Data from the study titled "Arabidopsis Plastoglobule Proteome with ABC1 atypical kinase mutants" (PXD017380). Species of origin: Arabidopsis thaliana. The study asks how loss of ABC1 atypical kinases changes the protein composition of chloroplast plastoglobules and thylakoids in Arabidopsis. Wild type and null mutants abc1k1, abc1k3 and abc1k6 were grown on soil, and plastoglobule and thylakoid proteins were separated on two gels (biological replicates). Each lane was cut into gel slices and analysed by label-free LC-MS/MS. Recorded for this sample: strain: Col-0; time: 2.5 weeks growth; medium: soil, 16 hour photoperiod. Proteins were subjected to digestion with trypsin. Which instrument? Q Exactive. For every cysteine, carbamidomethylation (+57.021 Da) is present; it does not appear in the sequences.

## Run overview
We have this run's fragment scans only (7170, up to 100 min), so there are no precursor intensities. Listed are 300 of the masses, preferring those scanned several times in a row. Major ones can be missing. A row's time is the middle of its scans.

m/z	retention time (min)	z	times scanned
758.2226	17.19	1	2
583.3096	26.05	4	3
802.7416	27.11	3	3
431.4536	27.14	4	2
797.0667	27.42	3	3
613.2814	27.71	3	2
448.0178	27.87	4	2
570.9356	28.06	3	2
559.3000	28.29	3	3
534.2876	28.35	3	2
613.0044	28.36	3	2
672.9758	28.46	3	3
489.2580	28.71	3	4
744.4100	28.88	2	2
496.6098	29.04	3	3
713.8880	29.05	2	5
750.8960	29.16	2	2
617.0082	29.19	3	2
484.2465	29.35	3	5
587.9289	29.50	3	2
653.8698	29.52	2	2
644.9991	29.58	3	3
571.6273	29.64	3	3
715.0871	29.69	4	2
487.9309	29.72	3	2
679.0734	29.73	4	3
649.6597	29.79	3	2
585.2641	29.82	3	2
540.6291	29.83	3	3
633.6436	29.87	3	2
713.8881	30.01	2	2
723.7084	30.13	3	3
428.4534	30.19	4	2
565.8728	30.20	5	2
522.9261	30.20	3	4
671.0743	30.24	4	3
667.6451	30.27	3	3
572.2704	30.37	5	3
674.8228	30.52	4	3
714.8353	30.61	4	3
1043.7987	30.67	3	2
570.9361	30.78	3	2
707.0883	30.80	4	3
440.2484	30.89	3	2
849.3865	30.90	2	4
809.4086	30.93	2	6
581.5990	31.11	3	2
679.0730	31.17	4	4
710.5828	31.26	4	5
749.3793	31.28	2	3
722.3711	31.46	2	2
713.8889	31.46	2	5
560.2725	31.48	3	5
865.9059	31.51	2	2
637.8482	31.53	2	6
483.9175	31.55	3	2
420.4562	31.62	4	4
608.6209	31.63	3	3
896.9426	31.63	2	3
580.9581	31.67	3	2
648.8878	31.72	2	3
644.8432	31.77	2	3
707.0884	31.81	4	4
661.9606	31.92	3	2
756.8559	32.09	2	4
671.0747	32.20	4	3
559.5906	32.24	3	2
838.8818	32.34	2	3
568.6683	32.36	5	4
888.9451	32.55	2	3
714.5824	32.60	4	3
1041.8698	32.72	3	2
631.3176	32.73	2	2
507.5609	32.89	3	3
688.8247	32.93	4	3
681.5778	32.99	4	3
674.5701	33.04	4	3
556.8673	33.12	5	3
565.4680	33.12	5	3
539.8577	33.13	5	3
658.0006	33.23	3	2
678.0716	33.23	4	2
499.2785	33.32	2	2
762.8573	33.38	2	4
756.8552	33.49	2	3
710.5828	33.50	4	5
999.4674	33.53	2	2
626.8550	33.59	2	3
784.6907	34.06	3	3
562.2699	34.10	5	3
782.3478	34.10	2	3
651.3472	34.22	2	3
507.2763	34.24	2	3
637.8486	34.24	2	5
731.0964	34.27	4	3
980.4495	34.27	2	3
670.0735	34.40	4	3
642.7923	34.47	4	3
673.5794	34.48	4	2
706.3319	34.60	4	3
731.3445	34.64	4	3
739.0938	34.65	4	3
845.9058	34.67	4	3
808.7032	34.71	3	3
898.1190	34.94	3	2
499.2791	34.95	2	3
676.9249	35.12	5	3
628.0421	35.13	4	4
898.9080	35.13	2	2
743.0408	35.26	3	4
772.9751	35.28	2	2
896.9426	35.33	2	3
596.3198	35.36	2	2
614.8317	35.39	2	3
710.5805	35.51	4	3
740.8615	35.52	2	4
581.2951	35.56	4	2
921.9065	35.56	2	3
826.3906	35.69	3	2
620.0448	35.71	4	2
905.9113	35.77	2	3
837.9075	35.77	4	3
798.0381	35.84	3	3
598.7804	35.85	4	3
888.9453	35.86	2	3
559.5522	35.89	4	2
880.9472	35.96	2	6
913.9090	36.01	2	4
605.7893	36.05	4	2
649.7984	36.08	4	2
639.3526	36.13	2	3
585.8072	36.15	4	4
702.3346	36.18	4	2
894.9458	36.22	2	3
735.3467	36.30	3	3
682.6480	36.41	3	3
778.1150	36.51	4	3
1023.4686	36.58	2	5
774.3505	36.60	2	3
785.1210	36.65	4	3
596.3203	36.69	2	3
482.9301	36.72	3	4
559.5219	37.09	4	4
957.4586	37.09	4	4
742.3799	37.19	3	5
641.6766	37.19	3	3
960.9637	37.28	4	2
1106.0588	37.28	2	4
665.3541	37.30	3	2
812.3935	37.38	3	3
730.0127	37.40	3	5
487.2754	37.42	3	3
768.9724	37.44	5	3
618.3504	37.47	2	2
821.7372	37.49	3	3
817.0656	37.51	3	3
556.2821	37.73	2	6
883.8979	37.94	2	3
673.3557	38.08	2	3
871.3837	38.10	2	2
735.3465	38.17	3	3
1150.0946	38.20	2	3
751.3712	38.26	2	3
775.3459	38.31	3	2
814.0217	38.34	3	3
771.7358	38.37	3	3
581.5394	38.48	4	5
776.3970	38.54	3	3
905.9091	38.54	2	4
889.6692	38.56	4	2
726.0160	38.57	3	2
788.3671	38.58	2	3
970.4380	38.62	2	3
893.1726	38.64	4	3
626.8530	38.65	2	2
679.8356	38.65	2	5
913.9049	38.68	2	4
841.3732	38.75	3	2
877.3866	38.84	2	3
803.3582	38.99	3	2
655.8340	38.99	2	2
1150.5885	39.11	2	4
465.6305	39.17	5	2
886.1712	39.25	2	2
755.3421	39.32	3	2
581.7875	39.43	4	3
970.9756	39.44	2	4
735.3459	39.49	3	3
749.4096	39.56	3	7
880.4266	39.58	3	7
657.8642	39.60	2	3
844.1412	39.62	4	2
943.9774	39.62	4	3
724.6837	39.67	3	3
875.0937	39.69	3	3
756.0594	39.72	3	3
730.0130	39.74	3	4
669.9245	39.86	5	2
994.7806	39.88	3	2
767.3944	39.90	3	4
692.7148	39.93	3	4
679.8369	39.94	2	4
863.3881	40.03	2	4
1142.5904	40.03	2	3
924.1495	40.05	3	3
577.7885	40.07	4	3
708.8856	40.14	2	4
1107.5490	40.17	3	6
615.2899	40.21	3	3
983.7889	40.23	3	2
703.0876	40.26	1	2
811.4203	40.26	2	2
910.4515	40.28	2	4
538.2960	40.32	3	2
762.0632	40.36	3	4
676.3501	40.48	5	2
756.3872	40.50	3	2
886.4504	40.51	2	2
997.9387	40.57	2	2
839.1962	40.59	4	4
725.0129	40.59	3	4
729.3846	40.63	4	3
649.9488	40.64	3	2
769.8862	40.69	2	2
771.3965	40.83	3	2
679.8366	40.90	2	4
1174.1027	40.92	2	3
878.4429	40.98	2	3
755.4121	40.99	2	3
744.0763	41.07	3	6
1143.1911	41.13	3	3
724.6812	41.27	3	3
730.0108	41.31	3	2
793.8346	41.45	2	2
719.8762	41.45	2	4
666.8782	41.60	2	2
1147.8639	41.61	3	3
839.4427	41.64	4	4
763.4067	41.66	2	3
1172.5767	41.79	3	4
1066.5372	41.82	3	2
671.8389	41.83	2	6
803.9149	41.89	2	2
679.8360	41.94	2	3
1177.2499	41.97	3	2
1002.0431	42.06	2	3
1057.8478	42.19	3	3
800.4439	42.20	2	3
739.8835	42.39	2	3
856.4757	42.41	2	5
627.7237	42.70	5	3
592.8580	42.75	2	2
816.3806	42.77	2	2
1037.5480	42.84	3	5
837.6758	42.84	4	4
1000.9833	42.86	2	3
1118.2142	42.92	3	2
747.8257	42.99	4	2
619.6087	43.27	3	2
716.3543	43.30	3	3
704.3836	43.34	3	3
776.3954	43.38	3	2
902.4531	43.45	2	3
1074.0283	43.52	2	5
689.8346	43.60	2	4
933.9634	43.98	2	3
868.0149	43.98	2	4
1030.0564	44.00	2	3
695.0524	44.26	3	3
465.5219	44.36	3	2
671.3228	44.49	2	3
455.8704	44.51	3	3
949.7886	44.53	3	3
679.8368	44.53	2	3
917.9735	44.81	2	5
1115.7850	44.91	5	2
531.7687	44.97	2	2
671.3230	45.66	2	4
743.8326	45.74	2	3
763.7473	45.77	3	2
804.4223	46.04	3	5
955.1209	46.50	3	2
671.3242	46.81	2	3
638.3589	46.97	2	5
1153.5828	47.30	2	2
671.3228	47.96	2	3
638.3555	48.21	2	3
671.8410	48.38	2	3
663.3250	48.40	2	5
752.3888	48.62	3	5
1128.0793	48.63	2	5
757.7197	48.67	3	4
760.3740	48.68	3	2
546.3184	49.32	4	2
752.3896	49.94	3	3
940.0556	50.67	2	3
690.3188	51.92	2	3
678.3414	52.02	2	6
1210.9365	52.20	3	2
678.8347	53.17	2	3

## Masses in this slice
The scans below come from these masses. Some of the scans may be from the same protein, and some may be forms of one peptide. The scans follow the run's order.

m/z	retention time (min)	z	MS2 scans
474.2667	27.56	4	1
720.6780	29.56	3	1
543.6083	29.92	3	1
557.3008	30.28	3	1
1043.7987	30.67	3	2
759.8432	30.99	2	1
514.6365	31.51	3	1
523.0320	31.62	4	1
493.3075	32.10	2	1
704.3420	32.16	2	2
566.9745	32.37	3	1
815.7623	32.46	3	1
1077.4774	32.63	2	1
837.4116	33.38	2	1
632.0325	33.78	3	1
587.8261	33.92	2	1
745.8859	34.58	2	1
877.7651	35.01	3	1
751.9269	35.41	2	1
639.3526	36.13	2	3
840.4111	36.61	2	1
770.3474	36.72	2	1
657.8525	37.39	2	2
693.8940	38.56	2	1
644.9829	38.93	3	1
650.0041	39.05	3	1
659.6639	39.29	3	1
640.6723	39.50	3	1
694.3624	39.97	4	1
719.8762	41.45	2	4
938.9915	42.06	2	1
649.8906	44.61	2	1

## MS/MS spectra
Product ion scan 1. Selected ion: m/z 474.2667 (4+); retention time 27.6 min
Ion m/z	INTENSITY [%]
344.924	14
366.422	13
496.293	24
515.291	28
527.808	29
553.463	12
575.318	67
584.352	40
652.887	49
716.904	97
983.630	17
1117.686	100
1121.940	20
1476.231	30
Annotation: y9 2+ = 527.81; y10 2+ = 584.35; y11 2+ = 652.89; y12 2+ = 716.90; y14 3+ = 575.32
Rank 1: AVYQQHLSNRPVNVLR 0.90
Protein: Ferredoxin-dependent glutamate synthase 1, chloroplastic/mitochondrial (GLU1, Q9ZNZ7)

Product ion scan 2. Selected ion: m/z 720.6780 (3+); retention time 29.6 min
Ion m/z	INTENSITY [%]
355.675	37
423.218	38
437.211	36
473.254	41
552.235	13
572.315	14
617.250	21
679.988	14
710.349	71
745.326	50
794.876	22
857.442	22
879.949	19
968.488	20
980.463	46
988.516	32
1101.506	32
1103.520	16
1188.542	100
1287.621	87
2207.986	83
Annotation: y4 = 572.32; y7 = 857.44; y9 = 1101.51; y10 = 1188.54; y11 = 1287.62; y16 2+ = 980.46; b6 = 710.35; b6 2+ = 355.68; b7 2+ = 437.21; b13 2+ = 745.33; b14 2+ = 794.88; y8-H2O = 968.49
Rank 1: SIKEDHYVSDEGEVVYYK 0.90
Protein: sn-2 acyl-lipid omega-3 desaturase (ferredoxin), chloroplastic (FAD7, P46310)

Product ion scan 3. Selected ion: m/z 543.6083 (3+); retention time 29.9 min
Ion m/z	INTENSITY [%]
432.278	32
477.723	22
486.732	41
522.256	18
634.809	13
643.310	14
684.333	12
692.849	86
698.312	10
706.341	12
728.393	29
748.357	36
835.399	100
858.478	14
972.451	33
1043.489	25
Annotation: y7 = 748.36; y8 = 835.40; y9 = 972.45; y9 2+ = 486.73; y10 = 1043.49; y10 2+ = 522.26; y12 2+ = 643.31; y13 2+ = 692.85; y9-H2O 2+ = 477.72; y12-NH3 2+ = 634.81; y13-NH3 2+ = 684.33
Rank 1: MLVELAHSSNDGVTR 0.90
Protein: hypothetical protein (AT9943_LOCUS10295, A0A7G2EIX0)

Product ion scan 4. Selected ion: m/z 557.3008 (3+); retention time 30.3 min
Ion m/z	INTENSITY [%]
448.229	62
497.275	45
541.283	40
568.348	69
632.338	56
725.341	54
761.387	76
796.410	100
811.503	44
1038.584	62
Annotation: y4 = 448.23; y6 = 632.34; y7 = 761.39; b8 = 796.41; y6-CH4SO = 568.35
Rank 1: VKPSSPAELEALM[Oxidation]GPK 0.35; or another sequence or form 0.65
Protein: Glycine cleavage system H protein 3, mitochondrial (GDH3, Q9LQL0), if the peptide is right

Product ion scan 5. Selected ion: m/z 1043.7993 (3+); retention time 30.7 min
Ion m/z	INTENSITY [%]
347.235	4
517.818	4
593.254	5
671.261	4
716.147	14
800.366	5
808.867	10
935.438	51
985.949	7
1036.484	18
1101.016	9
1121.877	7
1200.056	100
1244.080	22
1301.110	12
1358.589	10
Annotation: y5 = 593.25; y15 2+ = 808.87; y18 2+ = 935.44; y19 2+ = 985.95; y20 2+ = 1036.48; y21 2+ = 1101.02; y23 2+ = 1200.06; y26 2+ = 1358.59
Rank 1: ALNDDDSPTETTPGVGSAVEDRPPDSSEDR 0.90
Protein: Sec-independent protein translocase protein TATC, chloroplastic (TATC, Q9SJV5)

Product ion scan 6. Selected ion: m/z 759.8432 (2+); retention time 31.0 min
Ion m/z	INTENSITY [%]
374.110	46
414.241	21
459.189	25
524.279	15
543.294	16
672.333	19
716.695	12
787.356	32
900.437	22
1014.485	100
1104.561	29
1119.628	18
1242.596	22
Annotation: y4 = 414.24; y5 = 543.29; y6 = 672.33; y7 = 787.36; y8 = 900.44; y9 = 1014.49; y11 = 1242.60
Rank 1: EM[Oxidation]DINLDEEAAPR 0.99
Protein: Transcription elongation factor SPT6 homolog (SPT6, A8MS85)

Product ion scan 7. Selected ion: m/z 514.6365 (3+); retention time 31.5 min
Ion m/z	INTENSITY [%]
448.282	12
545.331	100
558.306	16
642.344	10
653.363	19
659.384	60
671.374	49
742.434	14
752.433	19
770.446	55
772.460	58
Annotation: y4 = 448.28; y5 = 545.33; y6 = 659.38; y7 = 772.46; b6 = 671.37; b7 = 770.45; y6-NH3 = 642.34; b6-H2O = 653.36; b7-H2O = 752.43
Rank 1: INKDSLVLNPSLTK 0.90
Protein: Protein TIC 214 (TIC214, P56785)

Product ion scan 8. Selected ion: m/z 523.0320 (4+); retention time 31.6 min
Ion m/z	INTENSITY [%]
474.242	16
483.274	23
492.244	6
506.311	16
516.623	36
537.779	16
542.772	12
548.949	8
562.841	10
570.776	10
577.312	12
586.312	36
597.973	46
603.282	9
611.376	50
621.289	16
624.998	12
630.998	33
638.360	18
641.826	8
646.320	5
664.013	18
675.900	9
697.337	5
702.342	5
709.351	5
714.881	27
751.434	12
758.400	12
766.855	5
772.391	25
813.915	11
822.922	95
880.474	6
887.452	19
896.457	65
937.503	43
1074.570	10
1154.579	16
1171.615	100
Annotation: y5 = 638.36; y6 = 751.43; y7 = 880.47; y8 = 937.50; y9 = 1074.57; y9 2+ = 537.78; y10 = 1171.62; y10 2+ = 586.31; y12 2+ = 714.88; y13 2+ = 772.39; y14 2+ = 822.92; y14 3+ = 548.95; y15 2+ = 896.46; y15 3+ = 597.97; y16 3+ = 631.00; y17 3+ = 664.01; y10-NH3 = 1154.58; y10-H2O 2+ = 577.31; y11-H2O 2+ = 641.83; y14-H2O 2+ = 813.92; y15-H2O 2+ = 887.45; int PHGEIY = 697.34
Rank 1: VVVFTDKEPHGEIYTNLK 0.99
Protein: Protein TIC 214 (TIC214, P56785)

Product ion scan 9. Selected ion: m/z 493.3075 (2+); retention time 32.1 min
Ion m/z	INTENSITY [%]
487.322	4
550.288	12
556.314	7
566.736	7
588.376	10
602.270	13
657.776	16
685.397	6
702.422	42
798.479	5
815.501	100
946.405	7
Annotation: y4 = 487.32; y5 = 588.38; y6 = 702.42; y7 = 815.50; y6-NH3 = 685.40; y7-NH3 = 798.48
Rank 1: AVLNTNLIK 0.99
Protein: hypothetical protein (AT9943_LOCUS10295, A0A7G2EIX0)

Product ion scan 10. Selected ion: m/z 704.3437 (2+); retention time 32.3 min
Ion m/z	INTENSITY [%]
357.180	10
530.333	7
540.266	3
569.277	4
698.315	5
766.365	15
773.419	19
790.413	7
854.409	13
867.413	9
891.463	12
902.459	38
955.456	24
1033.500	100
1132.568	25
Annotation: y4 = 530.33; y6 = 773.42; y7 = 902.46; y8 = 1033.50; y9 = 1132.57; b4-H2O = 357.18
Rank 1: SSTVMENEEILR 0.90
Protein: Ferredoxin-dependent glutamate synthase 1, chloroplastic/mitochondrial (GLU1, Q9ZNZ7)

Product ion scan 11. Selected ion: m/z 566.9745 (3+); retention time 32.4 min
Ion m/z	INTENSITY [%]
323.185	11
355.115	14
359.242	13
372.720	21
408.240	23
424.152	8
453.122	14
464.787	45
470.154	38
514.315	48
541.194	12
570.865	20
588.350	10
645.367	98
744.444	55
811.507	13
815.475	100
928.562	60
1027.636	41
Annotation: y5 = 588.35; y6 = 645.37; y6 2+ = 323.19; y7 = 744.44; y7 2+ = 372.72; y8 = 815.48; y8 2+ = 408.24; y9 = 928.56; y9 2+ = 464.79; y10 = 1027.64; y10 2+ = 514.32; y11 2+ = 570.87; b4-H2O = 470.15; b5-H2O = 541.19
Rank 1: EENDAIVLAVGSTKPR 0.90
Protein: Glutamate synthase 1 [NADH], chloroplastic (GLT1, Q9LV03)

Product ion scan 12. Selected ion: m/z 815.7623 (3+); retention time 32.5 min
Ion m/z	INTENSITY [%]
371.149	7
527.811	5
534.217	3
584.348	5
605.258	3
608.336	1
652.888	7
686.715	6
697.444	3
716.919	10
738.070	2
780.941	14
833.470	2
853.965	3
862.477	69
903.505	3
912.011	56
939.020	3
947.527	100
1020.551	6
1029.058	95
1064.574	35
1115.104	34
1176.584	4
Compared with scan 1, this peptide measures about 551.23 Da heavier. Recurring here: that scan's y9 2+, y10 2+, y11 2+ and y12 2+.
Annotation: y6 = 697.44; y9 2+ = 527.81; y10 2+ = 584.35; y11 2+ = 652.89; y12 2+ = 716.92; y13 2+ = 780.94; y14 2+ = 862.48; y15 2+ = 912.01; y16 2+ = 947.53; y17 2+ = 1029.06; y18 2+ = 1064.57; y19 2+ = 1115.10; y14-NH3 2+ = 853.97; y15-NH3 2+ = 903.51; y16-NH3 2+ = 939.02; y17-NH3 2+ = 1020.55; b5-H2O = 534.22; b6-H2O = 605.26
Rank 1: SETAYAVYQQHLSNRPVNVLR 0.99
Protein: Ferredoxin-dependent glutamate synthase 1, chloroplastic/mitochondrial (GLU1, Q9ZNZ7)

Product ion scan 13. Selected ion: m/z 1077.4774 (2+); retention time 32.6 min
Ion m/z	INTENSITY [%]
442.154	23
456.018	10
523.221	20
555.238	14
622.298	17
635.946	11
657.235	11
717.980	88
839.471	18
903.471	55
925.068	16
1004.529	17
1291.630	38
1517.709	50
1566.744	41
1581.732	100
Annotation: y4 = 523.22; y5 = 622.30; y8 = 903.47; y9 = 1004.53; y8-CH4SO = 839.47; y15-CH4SO = 1517.71; b5-H2O = 442.15; b6-H2O = 555.24
Rank 1: DGSEALGSM[Oxidation]GNDTPLAVM[Oxidation]SNR 0.60; or another sequence or form 0.40
Protein: Glutamate synthase 1 [NADH], chloroplastic (GLT1, Q9LV03), if the peptide is right

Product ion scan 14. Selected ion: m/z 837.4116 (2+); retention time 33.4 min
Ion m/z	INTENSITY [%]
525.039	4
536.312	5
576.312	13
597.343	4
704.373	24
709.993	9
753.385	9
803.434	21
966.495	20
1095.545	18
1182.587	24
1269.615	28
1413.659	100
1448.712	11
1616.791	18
Annotation: y5 = 576.31; y6 = 704.37; y7 = 803.43; y8 = 966.50; y9 = 1095.55; y10 = 1182.59; y11 = 1269.62; y13 = 1413.66
Rank 1: IFGSSSEYVQSNISR 0.99
Protein: Uncharacterized protein (C24_LOCUS16211, A0A5S9XMB3)

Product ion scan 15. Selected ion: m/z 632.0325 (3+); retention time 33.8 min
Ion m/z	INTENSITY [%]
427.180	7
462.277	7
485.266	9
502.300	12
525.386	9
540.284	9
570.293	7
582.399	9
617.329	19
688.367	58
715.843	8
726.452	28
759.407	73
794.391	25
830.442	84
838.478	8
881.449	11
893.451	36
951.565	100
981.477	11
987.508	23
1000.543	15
Annotation: y4 = 502.30; y5 = 617.33; y6 = 688.37; y7 = 759.41; y8 = 830.44; y10 = 1000.54; b5 = 525.39; b6 = 582.40; b8 = 726.45; b11 = 951.57
Rank 1: KVAIIGSGPAGLAAADQLNK 0.99
Protein: Glutamate synthase 1 [NADH], chloroplastic (GLT1, Q9LV03)

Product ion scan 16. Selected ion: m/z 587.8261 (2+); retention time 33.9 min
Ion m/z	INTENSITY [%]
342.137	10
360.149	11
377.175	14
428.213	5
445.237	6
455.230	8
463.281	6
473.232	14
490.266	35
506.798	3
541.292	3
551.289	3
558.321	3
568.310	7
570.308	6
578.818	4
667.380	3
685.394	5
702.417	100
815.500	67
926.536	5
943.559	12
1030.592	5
Annotation: y3 = 377.18; y4 = 490.27; y6 = 702.42; y7 = 815.50; y8 = 943.56; y9 = 1030.59; b4 = 360.15; b5 = 473.23; b7 = 685.39; y8-NH3 = 926.54; y8-H2O 2+ = 463.28; y9-H2O 2+ = 506.80; b4-H2O = 342.14; b5-H2O = 455.23; b6-H2O = 568.31; b7-H2O = 667.38; p-H2O 2+ = 578.82
Rank 1: SGSQLLVLSDR 0.99
Protein: Ferredoxin-dependent glutamate synthase 1, chloroplastic/mitochondrial (GLU1, Q9ZNZ7)

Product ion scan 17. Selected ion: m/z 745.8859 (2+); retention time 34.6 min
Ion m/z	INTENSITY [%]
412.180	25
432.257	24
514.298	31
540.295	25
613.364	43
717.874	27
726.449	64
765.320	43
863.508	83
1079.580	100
Annotation: y4 = 514.30; y5 = 613.36; y6 = 726.45; y7 = 863.51; y7 2+ = 432.26; y9 = 1079.58; y9 2+ = 540.30; b4 = 412.18; b7 = 765.32
Rank 1: [Gln->pyro-Glu]-QSNVSEHLVEIPR 0.90
Protein: Protein REDUCED CHLOROPLAST COVERAGE 1 (REC1, F4HS99)

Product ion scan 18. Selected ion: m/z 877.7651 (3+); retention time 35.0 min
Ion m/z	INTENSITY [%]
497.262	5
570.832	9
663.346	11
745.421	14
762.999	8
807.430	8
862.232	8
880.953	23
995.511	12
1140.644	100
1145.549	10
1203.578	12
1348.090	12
Annotation: y6 = 663.35; y11 = 1140.64; y11 2+ = 570.83; y15 2+ = 807.43; y16 2+ = 880.95
Rank 1: LNDWNEVM[Oxidation]EESKPGPLLTTQSAR 0.60; or another sequence or form 0.40
Protein: Glutamate synthase 1 [NADH], chloroplastic (GLT1, Q9LV03), if the peptide is right

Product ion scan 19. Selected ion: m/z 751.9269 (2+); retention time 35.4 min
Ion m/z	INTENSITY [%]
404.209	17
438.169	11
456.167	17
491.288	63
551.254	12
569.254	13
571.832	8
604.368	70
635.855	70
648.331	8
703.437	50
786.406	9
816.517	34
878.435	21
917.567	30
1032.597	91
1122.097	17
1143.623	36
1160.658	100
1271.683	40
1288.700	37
Annotation: y5 = 491.29; y6 = 604.37; y7 = 703.44; y8 = 816.52; y9 = 917.57; y10 = 1032.60; y11 = 1160.66; y12 = 1288.70; y11-NH3 = 1143.62; y11-H2O 2+ = 571.83; y12-NH3 = 1271.68; y12-H2O 2+ = 635.86; b5-NH3 = 569.25
Rank 1: ITQQDTLVIGSLSK 0.99
Protein: hypothetical protein (AT9943_LOCUS10295, A0A7G2EIX0)

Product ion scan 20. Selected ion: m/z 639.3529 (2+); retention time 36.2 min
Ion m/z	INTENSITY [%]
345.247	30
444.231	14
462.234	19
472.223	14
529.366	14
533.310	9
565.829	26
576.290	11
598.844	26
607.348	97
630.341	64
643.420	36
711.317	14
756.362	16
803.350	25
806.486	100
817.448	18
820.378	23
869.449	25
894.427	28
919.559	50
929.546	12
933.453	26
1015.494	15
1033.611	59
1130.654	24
Annotation: y3 = 345.25; y5 = 529.37; y6 = 643.42; y7 = 806.49; y8 = 919.56; y9 = 1033.61; y10 = 1130.65; y10 2+ = 565.83; b4 = 472.22; b7 = 820.38; b8 = 933.45; b7-NH3 = 803.35; b8-CH4SO = 869.45; b9-NH3 = 1015.49; a4 = 444.23; p-CH4SO 2+ = 607.35; p-H2O 2+ = 630.34; int IYNA = 462.23
Rank 1: M[Oxidation]PNIYNALVVK 0.99
Protein: ATP synthase subunit beta, chloroplastic (atpB, P19366)

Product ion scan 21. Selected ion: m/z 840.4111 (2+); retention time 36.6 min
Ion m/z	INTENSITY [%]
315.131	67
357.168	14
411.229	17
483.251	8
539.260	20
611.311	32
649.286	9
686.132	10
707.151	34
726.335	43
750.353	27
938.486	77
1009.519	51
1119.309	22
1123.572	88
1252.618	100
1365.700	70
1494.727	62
Annotation: y3 = 411.23; y5 = 611.31; y6 = 726.34; y8 = 938.49; y9 = 1009.52; y10 = 1123.57; y11 = 1252.62; y12 = 1365.70; y13 = 1494.73; b3 = 315.13; b5-H2O = 539.26
Rank 1: GQELENAVLDAEYTK 0.99
Protein: Protein TORMOZ EMBRYO DEFECTIVE (TOZ, Q9LFE2)

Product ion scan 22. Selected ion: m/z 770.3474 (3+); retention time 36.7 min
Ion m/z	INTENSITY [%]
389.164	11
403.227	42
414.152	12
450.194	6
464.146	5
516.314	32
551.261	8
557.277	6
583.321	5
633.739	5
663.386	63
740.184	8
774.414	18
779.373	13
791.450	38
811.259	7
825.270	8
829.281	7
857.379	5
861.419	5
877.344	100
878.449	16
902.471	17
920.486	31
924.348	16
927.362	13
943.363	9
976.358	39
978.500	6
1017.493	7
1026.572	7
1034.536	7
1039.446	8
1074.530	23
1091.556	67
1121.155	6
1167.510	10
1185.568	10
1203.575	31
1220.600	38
Annotation: no ion series assigned
Rank 1: unidentified

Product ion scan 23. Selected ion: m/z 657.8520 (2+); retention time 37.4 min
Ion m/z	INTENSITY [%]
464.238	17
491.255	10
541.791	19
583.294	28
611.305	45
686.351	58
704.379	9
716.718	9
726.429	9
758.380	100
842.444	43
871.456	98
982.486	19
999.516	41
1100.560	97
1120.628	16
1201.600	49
Annotation: y4 = 464.24; y5 = 611.31; y6 = 758.38; y7 = 871.46; y8 = 999.52; y9 = 1100.56; y10 = 1201.60; y8-NH3 = 982.49; y8-H2O 2+ = 491.26
Rank 1: ITTQLFFESTK 0.99
Protein: Protein TIC 214 (TIC214, P56785)

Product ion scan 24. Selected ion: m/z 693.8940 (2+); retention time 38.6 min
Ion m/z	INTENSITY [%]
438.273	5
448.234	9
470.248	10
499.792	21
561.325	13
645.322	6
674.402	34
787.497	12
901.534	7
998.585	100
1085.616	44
Annotation: y3 = 448.23; y4 = 561.33; y5 = 674.40; y6 = 787.50; y7 = 901.53; y8 = 998.59; y8 2+ = 499.79; y9 = 1085.62; int PNII = 438.27
Rank 1: STLSPNIIILCR 0.99
Protein: Hydrophobic seed protein domain-containing protein (C24_LOCUS18868, A0A5S9XUT2)

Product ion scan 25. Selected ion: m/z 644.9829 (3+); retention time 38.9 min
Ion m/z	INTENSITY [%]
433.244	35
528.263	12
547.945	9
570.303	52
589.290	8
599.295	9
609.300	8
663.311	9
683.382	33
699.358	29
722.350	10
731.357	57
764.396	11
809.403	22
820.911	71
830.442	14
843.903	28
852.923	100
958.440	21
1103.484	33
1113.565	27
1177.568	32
Annotation: y4 = 433.24; y5 = 570.30; y6 = 683.38; y7 = 830.44; y10 = 1177.57; y10 2+ = 589.29; y12 2+ = 731.36; y14 2+ = 809.40; y15 2+ = 852.92; b6 = 609.30; b10 = 1103.48; y12-CH4SO 2+ = 699.36; y12-H2O 2+ = 722.35; y15-CH4SO 2+ = 820.91; y15-H2O 2+ = 843.90
Rank 1: DLSGVHFAM[Oxidation]EFLHANTK 0.99
Protein: Glutamate synthase 1 [NADH], chloroplastic (GLT1, Q9LV03)

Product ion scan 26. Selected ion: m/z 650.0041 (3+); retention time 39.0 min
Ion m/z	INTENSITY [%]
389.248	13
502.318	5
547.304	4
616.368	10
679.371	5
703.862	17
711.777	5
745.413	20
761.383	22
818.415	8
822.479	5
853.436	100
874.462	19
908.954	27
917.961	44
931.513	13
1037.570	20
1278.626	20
Annotation: y5 = 616.37; y6 = 745.41; y8 = 931.51; y10 = 1278.63; y11 2+ = 703.86; y12 2+ = 761.38; y14 2+ = 853.44; y15 2+ = 917.96; y15-H2O 2+ = 908.95
Rank 1: IEALDKEW[Dioxidation]SVENILEK 0.90
Protein: Protein TIC 214 (TIC214, P56785)

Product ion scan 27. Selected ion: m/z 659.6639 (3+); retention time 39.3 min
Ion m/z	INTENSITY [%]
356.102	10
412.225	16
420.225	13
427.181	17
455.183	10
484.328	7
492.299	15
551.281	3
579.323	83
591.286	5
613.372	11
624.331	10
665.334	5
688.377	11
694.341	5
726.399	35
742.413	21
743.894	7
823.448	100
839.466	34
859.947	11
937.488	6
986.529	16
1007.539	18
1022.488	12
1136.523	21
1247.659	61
Annotation: y4 = 492.30; y5 = 579.32; y6 = 726.40; y7 = 823.45; y7 2+ = 412.23; y8 = 937.49; y11 = 1247.66; y11 2+ = 624.33; y12 2+ = 688.38; y15 2+ = 859.95; y13-H2O 2+ = 743.89; b3-H2O = 356.10; b4-H2O = 455.18; b9-H2O = 1022.49; b10-H2O = 1136.52
Rank 1: EEDVEKPVNNPFSFLGR 0.99
Protein: 2-methyl-6-phytyl-1,4-hydroquinone methyltransferase, chloroplastic (VTE3, Q9LY74)

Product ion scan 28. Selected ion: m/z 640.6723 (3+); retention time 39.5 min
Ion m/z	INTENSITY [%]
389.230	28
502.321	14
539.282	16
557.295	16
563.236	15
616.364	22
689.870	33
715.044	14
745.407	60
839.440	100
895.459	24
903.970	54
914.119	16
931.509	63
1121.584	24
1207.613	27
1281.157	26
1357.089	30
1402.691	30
Compared with scan 26, this peptide measures about 28.00 Da lighter. Shared peaks include that scan's y5, y6 and y8. Moved by the same mass, divided by the ion's charge: that scan's y11 2+ to 689.87, y14 2+ to 839.44, y15 2+ to 903.97.
Annotation: y4 = 502.32; y5 = 616.36; y6 = 745.41; y8 = 931.51; y9 = 1121.58; y11 2+ = 689.87; y14 2+ = 839.44; y15 2+ = 903.97; y15-NH3 2+ = 895.46
Rank 1: IEALDKEW[Trp->Kynurenin]SVENILEK 0.90
Protein: Protein TIC 214 (TIC214, P56785)

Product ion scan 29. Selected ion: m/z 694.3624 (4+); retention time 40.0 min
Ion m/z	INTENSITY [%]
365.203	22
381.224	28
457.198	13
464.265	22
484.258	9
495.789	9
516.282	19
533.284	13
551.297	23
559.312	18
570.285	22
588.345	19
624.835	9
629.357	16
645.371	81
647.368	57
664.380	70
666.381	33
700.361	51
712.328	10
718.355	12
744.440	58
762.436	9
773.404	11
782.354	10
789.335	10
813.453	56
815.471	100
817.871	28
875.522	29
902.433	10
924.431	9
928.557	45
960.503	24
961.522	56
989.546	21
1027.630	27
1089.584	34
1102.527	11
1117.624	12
Against scan 11, the neutral mass is about 1075.52 Da heavier. Recurring here: that scan's y5, y6, y7, y8, y9 and y10.
Annotation: y5 = 588.35; y6 = 645.37; y7 = 744.44; y8 = 815.47; y9 = 928.56; y10 = 1027.63; y18 3+ = 647.37; y19 3+ = 666.38; b14 2+ = 782.35; b15 2+ = 817.87; y18-H2O 2+ = 961.52
Rank 1: DPSYSLDGLKEENDAIVLAVGSTKPR 0.90
Protein: Glutamate synthase 1 [NADH], chloroplastic (GLT1, Q9LV03)

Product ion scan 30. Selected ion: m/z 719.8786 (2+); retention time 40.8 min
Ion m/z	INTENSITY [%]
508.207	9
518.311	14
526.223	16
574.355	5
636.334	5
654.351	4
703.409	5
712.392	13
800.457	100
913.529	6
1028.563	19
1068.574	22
Annotation: y5 = 574.36; y6 = 703.41; y7 = 800.46; y8 = 913.53; y9 = 1028.56; b5 = 526.22; b5-H2O = 508.21; int PENVTL = 654.35
Rank 1: [Gln->pyro-Glu]-QIGEDLPENVTLK 0.90
Protein: Omega-6 fatty acid desaturase, chloroplastic (FAD6, P46312)

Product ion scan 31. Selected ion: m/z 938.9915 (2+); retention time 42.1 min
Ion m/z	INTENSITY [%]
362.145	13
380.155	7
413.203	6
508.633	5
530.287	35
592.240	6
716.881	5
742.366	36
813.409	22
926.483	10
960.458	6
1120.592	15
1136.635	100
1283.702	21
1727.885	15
Annotation: y5 = 530.29; y7 = 742.37; y8 = 813.41; y9 = 926.48; y11 = 1136.64; y12 = 1283.70
Rank 1: YSEITFPILAPDPATNK 0.90
Protein: Cytochrome f (petA, P56771)

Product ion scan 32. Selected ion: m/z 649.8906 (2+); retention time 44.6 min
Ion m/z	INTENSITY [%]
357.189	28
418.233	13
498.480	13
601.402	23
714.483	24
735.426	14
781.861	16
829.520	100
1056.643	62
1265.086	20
Annotation: y5 = 601.40; y6 = 714.48; y7 = 829.52; y9 = 1056.64
Rank 1: LENIDLSLLLR 0.90
Protein: Glutamate synthase 1 [NADH], chloroplastic (GLT1, Q9LV03)

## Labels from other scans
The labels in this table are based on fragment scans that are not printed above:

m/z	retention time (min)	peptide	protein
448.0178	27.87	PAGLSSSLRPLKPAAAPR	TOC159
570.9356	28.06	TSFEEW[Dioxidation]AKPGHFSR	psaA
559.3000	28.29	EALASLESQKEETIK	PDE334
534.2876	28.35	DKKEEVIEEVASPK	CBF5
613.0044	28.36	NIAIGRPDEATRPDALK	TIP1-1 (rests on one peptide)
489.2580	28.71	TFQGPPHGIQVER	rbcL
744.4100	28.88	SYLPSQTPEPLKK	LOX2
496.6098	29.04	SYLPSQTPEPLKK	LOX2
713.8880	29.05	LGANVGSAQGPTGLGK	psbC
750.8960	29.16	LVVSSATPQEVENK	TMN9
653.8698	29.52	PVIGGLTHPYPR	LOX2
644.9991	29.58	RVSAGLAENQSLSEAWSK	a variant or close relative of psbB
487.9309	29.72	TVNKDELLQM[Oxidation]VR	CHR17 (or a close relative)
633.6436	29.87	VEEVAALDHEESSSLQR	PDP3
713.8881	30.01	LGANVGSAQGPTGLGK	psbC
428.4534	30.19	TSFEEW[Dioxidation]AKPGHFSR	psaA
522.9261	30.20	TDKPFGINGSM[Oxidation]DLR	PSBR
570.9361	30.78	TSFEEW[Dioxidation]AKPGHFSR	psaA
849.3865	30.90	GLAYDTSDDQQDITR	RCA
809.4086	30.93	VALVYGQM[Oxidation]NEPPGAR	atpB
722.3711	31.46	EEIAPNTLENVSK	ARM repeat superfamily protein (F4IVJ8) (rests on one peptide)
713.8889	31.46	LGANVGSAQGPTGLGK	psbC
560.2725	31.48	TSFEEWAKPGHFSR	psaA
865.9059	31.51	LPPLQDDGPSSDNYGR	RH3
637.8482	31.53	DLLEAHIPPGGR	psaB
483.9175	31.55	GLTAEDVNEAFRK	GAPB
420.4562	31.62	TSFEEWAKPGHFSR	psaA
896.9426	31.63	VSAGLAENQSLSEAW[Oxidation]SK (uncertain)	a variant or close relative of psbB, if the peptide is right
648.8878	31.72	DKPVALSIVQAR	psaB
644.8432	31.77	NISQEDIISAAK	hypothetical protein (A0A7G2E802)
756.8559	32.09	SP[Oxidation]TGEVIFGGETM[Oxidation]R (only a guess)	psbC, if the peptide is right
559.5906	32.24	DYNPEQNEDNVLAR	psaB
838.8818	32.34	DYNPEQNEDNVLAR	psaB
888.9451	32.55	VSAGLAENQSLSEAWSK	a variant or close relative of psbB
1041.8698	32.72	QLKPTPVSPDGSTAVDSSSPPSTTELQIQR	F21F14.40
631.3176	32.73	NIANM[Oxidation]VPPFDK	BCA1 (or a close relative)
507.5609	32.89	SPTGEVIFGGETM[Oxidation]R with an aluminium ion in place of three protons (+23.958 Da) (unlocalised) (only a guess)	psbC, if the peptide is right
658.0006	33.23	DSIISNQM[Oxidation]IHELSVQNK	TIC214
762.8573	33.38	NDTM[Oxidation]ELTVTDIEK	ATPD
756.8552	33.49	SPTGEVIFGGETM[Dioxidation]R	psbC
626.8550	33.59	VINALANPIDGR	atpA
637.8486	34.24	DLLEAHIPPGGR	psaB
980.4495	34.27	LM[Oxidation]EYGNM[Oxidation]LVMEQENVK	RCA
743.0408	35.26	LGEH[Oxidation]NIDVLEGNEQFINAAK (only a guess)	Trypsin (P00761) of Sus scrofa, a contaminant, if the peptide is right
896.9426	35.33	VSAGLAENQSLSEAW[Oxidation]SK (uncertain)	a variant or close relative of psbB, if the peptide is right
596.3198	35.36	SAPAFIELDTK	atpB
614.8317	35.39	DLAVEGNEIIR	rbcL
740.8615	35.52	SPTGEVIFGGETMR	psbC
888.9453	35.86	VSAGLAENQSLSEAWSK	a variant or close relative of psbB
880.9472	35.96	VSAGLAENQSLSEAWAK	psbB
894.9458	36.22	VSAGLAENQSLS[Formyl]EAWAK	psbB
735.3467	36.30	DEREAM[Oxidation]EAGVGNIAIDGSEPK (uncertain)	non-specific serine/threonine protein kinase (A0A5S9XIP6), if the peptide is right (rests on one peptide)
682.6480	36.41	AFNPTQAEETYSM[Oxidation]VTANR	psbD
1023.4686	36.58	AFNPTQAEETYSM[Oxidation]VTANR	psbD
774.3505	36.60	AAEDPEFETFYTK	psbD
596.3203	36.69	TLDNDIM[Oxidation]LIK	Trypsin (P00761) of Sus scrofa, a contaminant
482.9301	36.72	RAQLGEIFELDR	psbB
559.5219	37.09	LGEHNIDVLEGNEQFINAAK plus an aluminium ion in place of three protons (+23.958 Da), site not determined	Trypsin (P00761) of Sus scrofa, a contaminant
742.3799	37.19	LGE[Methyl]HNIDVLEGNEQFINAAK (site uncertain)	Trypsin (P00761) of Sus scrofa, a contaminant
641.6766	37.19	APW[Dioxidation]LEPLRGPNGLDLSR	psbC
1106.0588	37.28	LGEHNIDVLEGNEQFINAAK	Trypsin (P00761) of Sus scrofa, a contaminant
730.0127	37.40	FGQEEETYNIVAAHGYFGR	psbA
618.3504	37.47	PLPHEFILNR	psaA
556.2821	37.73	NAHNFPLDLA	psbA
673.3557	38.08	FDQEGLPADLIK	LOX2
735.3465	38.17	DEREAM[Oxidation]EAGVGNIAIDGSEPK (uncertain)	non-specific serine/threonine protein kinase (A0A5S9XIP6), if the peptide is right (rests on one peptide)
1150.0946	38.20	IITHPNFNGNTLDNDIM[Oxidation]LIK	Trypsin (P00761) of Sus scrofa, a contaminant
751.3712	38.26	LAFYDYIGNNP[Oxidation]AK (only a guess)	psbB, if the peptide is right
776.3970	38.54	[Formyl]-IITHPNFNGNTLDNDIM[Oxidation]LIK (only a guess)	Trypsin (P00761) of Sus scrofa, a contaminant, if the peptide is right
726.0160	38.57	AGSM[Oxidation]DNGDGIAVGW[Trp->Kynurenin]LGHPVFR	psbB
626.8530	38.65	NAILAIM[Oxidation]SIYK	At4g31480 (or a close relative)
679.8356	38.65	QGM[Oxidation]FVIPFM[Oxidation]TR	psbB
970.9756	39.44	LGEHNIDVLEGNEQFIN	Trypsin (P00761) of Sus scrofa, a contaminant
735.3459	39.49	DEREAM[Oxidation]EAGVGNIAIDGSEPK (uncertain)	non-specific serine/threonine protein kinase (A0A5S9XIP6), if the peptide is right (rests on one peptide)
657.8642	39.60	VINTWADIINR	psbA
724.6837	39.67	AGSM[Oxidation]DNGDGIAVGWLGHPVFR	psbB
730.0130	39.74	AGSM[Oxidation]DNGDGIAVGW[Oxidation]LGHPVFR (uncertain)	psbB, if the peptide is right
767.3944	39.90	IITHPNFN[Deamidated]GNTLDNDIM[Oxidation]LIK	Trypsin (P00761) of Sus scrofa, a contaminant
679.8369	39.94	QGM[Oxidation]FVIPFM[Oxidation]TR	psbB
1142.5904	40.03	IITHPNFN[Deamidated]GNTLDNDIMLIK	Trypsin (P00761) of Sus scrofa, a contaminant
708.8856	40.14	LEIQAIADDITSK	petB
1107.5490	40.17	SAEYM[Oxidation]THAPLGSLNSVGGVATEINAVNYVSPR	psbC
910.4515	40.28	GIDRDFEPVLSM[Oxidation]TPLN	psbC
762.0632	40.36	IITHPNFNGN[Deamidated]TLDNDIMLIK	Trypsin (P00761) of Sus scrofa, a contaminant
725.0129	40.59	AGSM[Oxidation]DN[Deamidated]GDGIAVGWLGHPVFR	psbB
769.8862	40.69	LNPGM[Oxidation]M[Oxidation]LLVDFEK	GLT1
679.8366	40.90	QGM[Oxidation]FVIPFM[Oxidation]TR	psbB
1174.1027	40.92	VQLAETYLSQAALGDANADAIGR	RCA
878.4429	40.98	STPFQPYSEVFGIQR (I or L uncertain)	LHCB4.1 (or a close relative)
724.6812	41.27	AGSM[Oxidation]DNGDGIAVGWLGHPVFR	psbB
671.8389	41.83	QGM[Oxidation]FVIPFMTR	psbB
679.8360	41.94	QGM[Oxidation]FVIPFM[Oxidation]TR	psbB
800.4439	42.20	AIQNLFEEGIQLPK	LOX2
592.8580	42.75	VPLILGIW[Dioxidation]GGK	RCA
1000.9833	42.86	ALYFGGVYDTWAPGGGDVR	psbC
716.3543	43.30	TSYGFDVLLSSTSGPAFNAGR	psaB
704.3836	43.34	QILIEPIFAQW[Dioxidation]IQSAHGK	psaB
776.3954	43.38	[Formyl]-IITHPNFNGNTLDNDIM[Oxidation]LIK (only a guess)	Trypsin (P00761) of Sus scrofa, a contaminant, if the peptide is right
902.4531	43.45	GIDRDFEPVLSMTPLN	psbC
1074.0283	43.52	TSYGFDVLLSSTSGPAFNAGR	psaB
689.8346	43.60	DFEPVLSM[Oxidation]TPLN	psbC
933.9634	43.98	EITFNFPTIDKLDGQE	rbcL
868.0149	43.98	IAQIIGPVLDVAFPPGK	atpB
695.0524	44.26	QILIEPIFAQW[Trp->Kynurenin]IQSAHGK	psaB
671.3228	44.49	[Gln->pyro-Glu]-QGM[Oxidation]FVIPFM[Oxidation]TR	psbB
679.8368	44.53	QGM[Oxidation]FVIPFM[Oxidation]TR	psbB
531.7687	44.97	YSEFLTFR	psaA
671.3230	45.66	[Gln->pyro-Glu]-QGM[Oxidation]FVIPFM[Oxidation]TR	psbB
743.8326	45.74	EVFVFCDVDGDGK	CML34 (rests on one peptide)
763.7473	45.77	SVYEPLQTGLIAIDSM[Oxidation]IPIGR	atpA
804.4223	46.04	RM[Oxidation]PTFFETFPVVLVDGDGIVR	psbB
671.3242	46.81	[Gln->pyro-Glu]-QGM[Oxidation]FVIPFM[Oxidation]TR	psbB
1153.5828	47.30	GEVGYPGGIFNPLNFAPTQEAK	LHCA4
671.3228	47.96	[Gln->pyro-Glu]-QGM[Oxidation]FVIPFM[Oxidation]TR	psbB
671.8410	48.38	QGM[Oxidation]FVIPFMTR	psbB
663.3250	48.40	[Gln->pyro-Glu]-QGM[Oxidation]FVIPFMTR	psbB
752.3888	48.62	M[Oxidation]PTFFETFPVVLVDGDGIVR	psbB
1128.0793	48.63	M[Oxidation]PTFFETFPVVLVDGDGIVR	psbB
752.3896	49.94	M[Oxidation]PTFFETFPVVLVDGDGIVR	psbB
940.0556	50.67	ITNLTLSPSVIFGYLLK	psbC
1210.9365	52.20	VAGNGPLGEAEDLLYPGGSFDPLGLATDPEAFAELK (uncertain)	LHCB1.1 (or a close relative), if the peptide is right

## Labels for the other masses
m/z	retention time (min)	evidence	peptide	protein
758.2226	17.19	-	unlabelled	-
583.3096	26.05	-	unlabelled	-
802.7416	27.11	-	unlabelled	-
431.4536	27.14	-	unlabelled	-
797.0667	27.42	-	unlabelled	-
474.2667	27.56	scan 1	AVYQQHLSNRPVNVLR	GLU1
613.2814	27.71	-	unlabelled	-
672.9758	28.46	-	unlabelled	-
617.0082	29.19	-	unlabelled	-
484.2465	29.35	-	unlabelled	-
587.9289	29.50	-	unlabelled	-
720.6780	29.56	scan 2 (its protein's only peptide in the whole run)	SIKEDHYVSDEGEVVYYK	FAD7 (rests on one peptide)
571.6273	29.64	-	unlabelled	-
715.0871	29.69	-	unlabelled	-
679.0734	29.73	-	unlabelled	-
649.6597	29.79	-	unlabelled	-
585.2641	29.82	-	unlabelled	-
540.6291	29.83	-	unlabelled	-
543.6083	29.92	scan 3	MLVELAHSSNDGVTR	hypothetical protein (A0A7G2EIX0)
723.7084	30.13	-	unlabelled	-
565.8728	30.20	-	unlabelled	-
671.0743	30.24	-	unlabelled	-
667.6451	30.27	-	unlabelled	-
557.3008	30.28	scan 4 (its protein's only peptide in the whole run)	VKPSSPAELEALM[Oxidation]GPK (only a guess)	GDH3, if the peptide is right (rests on one peptide)
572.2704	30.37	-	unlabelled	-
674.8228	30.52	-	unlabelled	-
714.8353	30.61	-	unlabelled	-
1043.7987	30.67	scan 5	ALNDDDSPTETTPGVGSAVEDRPPDSSEDR	TATC
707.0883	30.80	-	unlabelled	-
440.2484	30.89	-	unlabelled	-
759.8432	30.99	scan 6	EM[Oxidation]DINLDEEAAPR	SPT6
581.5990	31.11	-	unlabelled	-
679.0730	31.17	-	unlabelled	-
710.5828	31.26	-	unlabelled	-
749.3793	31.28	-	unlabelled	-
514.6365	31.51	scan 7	INKDSLVLNPSLTK	TIC214
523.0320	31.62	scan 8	VVVFTDKEPHGEIYTNLK	TIC214
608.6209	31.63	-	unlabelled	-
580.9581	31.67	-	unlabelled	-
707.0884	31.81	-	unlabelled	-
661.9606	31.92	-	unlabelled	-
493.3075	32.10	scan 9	AVLNTNLIK	hypothetical protein (A0A7G2EIX0)
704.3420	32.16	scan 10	SSTVMENEEILR	GLU1
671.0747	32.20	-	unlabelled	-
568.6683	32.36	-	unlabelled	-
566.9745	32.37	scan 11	EENDAIVLAVGSTKPR	GLT1
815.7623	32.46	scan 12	SETAYAVYQQHLSNRPVNVLR	GLU1
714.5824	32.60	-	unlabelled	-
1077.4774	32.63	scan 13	DGSEALGSM[Oxidation]GNDTPLAVM[Oxidation]SNR (uncertain)	GLT1, if the peptide is right
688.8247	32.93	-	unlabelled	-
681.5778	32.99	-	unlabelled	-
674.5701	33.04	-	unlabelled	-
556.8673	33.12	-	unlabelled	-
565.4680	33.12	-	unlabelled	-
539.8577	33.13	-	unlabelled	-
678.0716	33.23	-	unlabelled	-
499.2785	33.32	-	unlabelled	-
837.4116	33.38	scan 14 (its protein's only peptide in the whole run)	IFGSSSEYVQSNISR	Uncharacterized protein (A0A5S9XMB3) (rests on one peptide)
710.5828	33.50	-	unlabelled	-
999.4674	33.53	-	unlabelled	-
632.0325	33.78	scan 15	KVAIIGSGPAGLAAADQLNK	GLT1
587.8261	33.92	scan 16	SGSQLLVLSDR	GLU1
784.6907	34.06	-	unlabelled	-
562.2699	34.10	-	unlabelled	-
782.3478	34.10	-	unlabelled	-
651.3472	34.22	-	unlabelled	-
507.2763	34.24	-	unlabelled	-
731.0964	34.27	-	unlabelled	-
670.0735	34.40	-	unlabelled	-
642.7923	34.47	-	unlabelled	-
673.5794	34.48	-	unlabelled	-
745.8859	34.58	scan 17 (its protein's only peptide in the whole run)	[Gln->pyro-Glu]-QSNVSEHLVEIPR	REC1 (rests on one peptide)
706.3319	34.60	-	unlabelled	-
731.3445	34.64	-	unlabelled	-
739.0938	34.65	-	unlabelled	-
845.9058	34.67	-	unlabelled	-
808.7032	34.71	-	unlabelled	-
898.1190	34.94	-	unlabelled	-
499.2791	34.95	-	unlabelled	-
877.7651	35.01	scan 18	LNDWNEVM[Oxidation]EESKPGPLLTTQSAR (uncertain)	GLT1, if the peptide is right
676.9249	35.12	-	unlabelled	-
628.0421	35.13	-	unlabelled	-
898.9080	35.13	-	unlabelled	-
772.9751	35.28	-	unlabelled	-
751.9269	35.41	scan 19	ITQQDTLVIGSLSK	hypothetical protein (A0A7G2EIX0)
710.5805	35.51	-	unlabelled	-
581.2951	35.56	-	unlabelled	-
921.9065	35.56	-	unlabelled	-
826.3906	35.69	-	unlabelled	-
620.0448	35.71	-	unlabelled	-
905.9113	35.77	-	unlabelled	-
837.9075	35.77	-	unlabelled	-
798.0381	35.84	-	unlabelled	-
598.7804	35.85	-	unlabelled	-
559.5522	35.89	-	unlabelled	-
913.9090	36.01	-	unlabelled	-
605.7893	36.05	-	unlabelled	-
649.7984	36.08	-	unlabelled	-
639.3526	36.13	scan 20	M[Oxidation]PNIYNALVVK	atpB
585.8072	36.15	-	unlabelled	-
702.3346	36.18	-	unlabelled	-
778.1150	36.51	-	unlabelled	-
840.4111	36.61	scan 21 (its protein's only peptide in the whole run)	GQELENAVLDAEYTK	TOZ (rests on one peptide)
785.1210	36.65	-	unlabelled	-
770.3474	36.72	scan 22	unlabelled	-
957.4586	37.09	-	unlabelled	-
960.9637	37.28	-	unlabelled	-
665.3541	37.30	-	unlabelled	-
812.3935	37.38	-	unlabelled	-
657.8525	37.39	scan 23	ITTQLFFESTK	TIC214
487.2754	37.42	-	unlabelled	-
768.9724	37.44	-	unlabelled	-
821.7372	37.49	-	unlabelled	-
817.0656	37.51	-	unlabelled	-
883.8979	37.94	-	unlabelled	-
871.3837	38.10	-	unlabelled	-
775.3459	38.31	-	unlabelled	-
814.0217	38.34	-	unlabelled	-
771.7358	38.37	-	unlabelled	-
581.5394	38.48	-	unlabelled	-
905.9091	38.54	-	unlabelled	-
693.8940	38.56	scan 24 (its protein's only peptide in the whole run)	STLSPNIIILCR	Hydrophobic seed protein domain-containing protein (A0A5S9XUT2) (rests on one peptide)
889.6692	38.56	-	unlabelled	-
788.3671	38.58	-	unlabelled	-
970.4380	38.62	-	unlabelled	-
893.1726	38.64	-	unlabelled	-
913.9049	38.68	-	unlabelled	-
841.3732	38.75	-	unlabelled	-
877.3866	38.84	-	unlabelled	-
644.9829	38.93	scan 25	DLSGVHFAM[Oxidation]EFLHANTK	GLT1
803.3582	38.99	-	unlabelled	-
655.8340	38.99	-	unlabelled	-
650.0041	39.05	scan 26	IEALDKEW[Dioxidation]SVENILEK	TIC214
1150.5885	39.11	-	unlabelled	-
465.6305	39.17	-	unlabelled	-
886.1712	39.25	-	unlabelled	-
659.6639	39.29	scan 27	EEDVEKPVNNPFSFLGR	VTE3
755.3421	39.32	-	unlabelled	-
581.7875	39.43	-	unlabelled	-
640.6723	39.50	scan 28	IEALDKEW[Trp->Kynurenin]SVENILEK	TIC214
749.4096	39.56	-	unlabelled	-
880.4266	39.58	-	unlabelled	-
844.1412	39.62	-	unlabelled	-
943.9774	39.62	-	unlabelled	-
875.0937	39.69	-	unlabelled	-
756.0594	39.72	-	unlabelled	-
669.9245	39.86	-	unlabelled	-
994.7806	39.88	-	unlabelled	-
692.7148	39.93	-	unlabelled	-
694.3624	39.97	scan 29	DPSYSLDGLKEENDAIVLAVGSTKPR	GLT1
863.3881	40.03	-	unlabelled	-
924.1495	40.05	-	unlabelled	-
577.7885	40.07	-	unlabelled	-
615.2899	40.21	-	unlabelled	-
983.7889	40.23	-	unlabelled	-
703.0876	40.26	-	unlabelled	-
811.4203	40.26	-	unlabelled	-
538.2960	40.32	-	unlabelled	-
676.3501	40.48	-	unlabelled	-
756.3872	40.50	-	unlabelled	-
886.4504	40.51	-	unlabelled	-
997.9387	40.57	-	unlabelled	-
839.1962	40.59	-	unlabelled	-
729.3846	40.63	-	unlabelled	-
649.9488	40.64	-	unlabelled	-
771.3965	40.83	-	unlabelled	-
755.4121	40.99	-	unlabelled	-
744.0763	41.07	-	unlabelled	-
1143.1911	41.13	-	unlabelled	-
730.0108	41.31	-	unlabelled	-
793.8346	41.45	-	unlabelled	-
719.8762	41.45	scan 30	[Gln->pyro-Glu]-QIGEDLPENVTLK	FAD6
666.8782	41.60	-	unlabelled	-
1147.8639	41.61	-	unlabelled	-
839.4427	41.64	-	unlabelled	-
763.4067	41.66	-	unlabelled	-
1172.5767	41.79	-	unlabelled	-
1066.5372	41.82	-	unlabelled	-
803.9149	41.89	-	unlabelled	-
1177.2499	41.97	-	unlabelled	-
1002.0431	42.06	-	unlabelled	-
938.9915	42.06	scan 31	YSEITFPILAPDPATNK	petA
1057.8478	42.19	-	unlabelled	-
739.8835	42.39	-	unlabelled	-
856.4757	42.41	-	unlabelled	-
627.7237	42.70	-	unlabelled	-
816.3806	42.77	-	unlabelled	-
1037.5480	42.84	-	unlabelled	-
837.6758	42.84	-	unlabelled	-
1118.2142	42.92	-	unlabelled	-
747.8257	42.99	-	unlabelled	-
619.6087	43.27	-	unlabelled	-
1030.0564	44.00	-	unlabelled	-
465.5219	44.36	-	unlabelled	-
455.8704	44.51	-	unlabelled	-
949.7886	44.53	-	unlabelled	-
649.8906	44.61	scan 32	LENIDLSLLLR	GLT1
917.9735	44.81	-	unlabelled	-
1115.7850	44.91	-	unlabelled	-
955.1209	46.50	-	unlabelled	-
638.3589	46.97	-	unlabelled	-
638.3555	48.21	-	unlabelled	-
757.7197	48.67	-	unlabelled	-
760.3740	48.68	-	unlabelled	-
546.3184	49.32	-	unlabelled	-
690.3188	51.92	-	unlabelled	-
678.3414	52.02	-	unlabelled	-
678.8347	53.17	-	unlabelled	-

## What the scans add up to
- Scans 1, 10, 12 and 16: 4 peptides of Ferredoxin-dependent glutamate synthase 1, chloroplastic/mitochondrial (GLU1, Q9ZNZ7). These scans cover residues 543-554, 705-715 and 924-944 of its 1622 residues.
- Scans 3, 9 and 19: 3 peptides of hypothetical protein (AT9943_LOCUS10295, A0A7G2EIX0). These scans cover residues 1346-1354, 2288-2301 and 2428-2442 of its 3277 residues.
- Scans 7, 8, 23, 26 and 28: 4 peptides of Protein TIC 214 (TIC214, P56785). These scans cover residues 452-467, 640-657, 1097-1107 and 1246-1259 of its 1786 residues.
- Scans 11, 15, 25, 29 and 32: 5 peptides of Glutamate synthase 1 [NADH], chloroplastic (GLT1, Q9LV03). These scans cover residues 1343-1353, 1847-1866, 1922-1947 and 1955-1971 of its 2208 residues. Scans 13 and 18 may belong here too.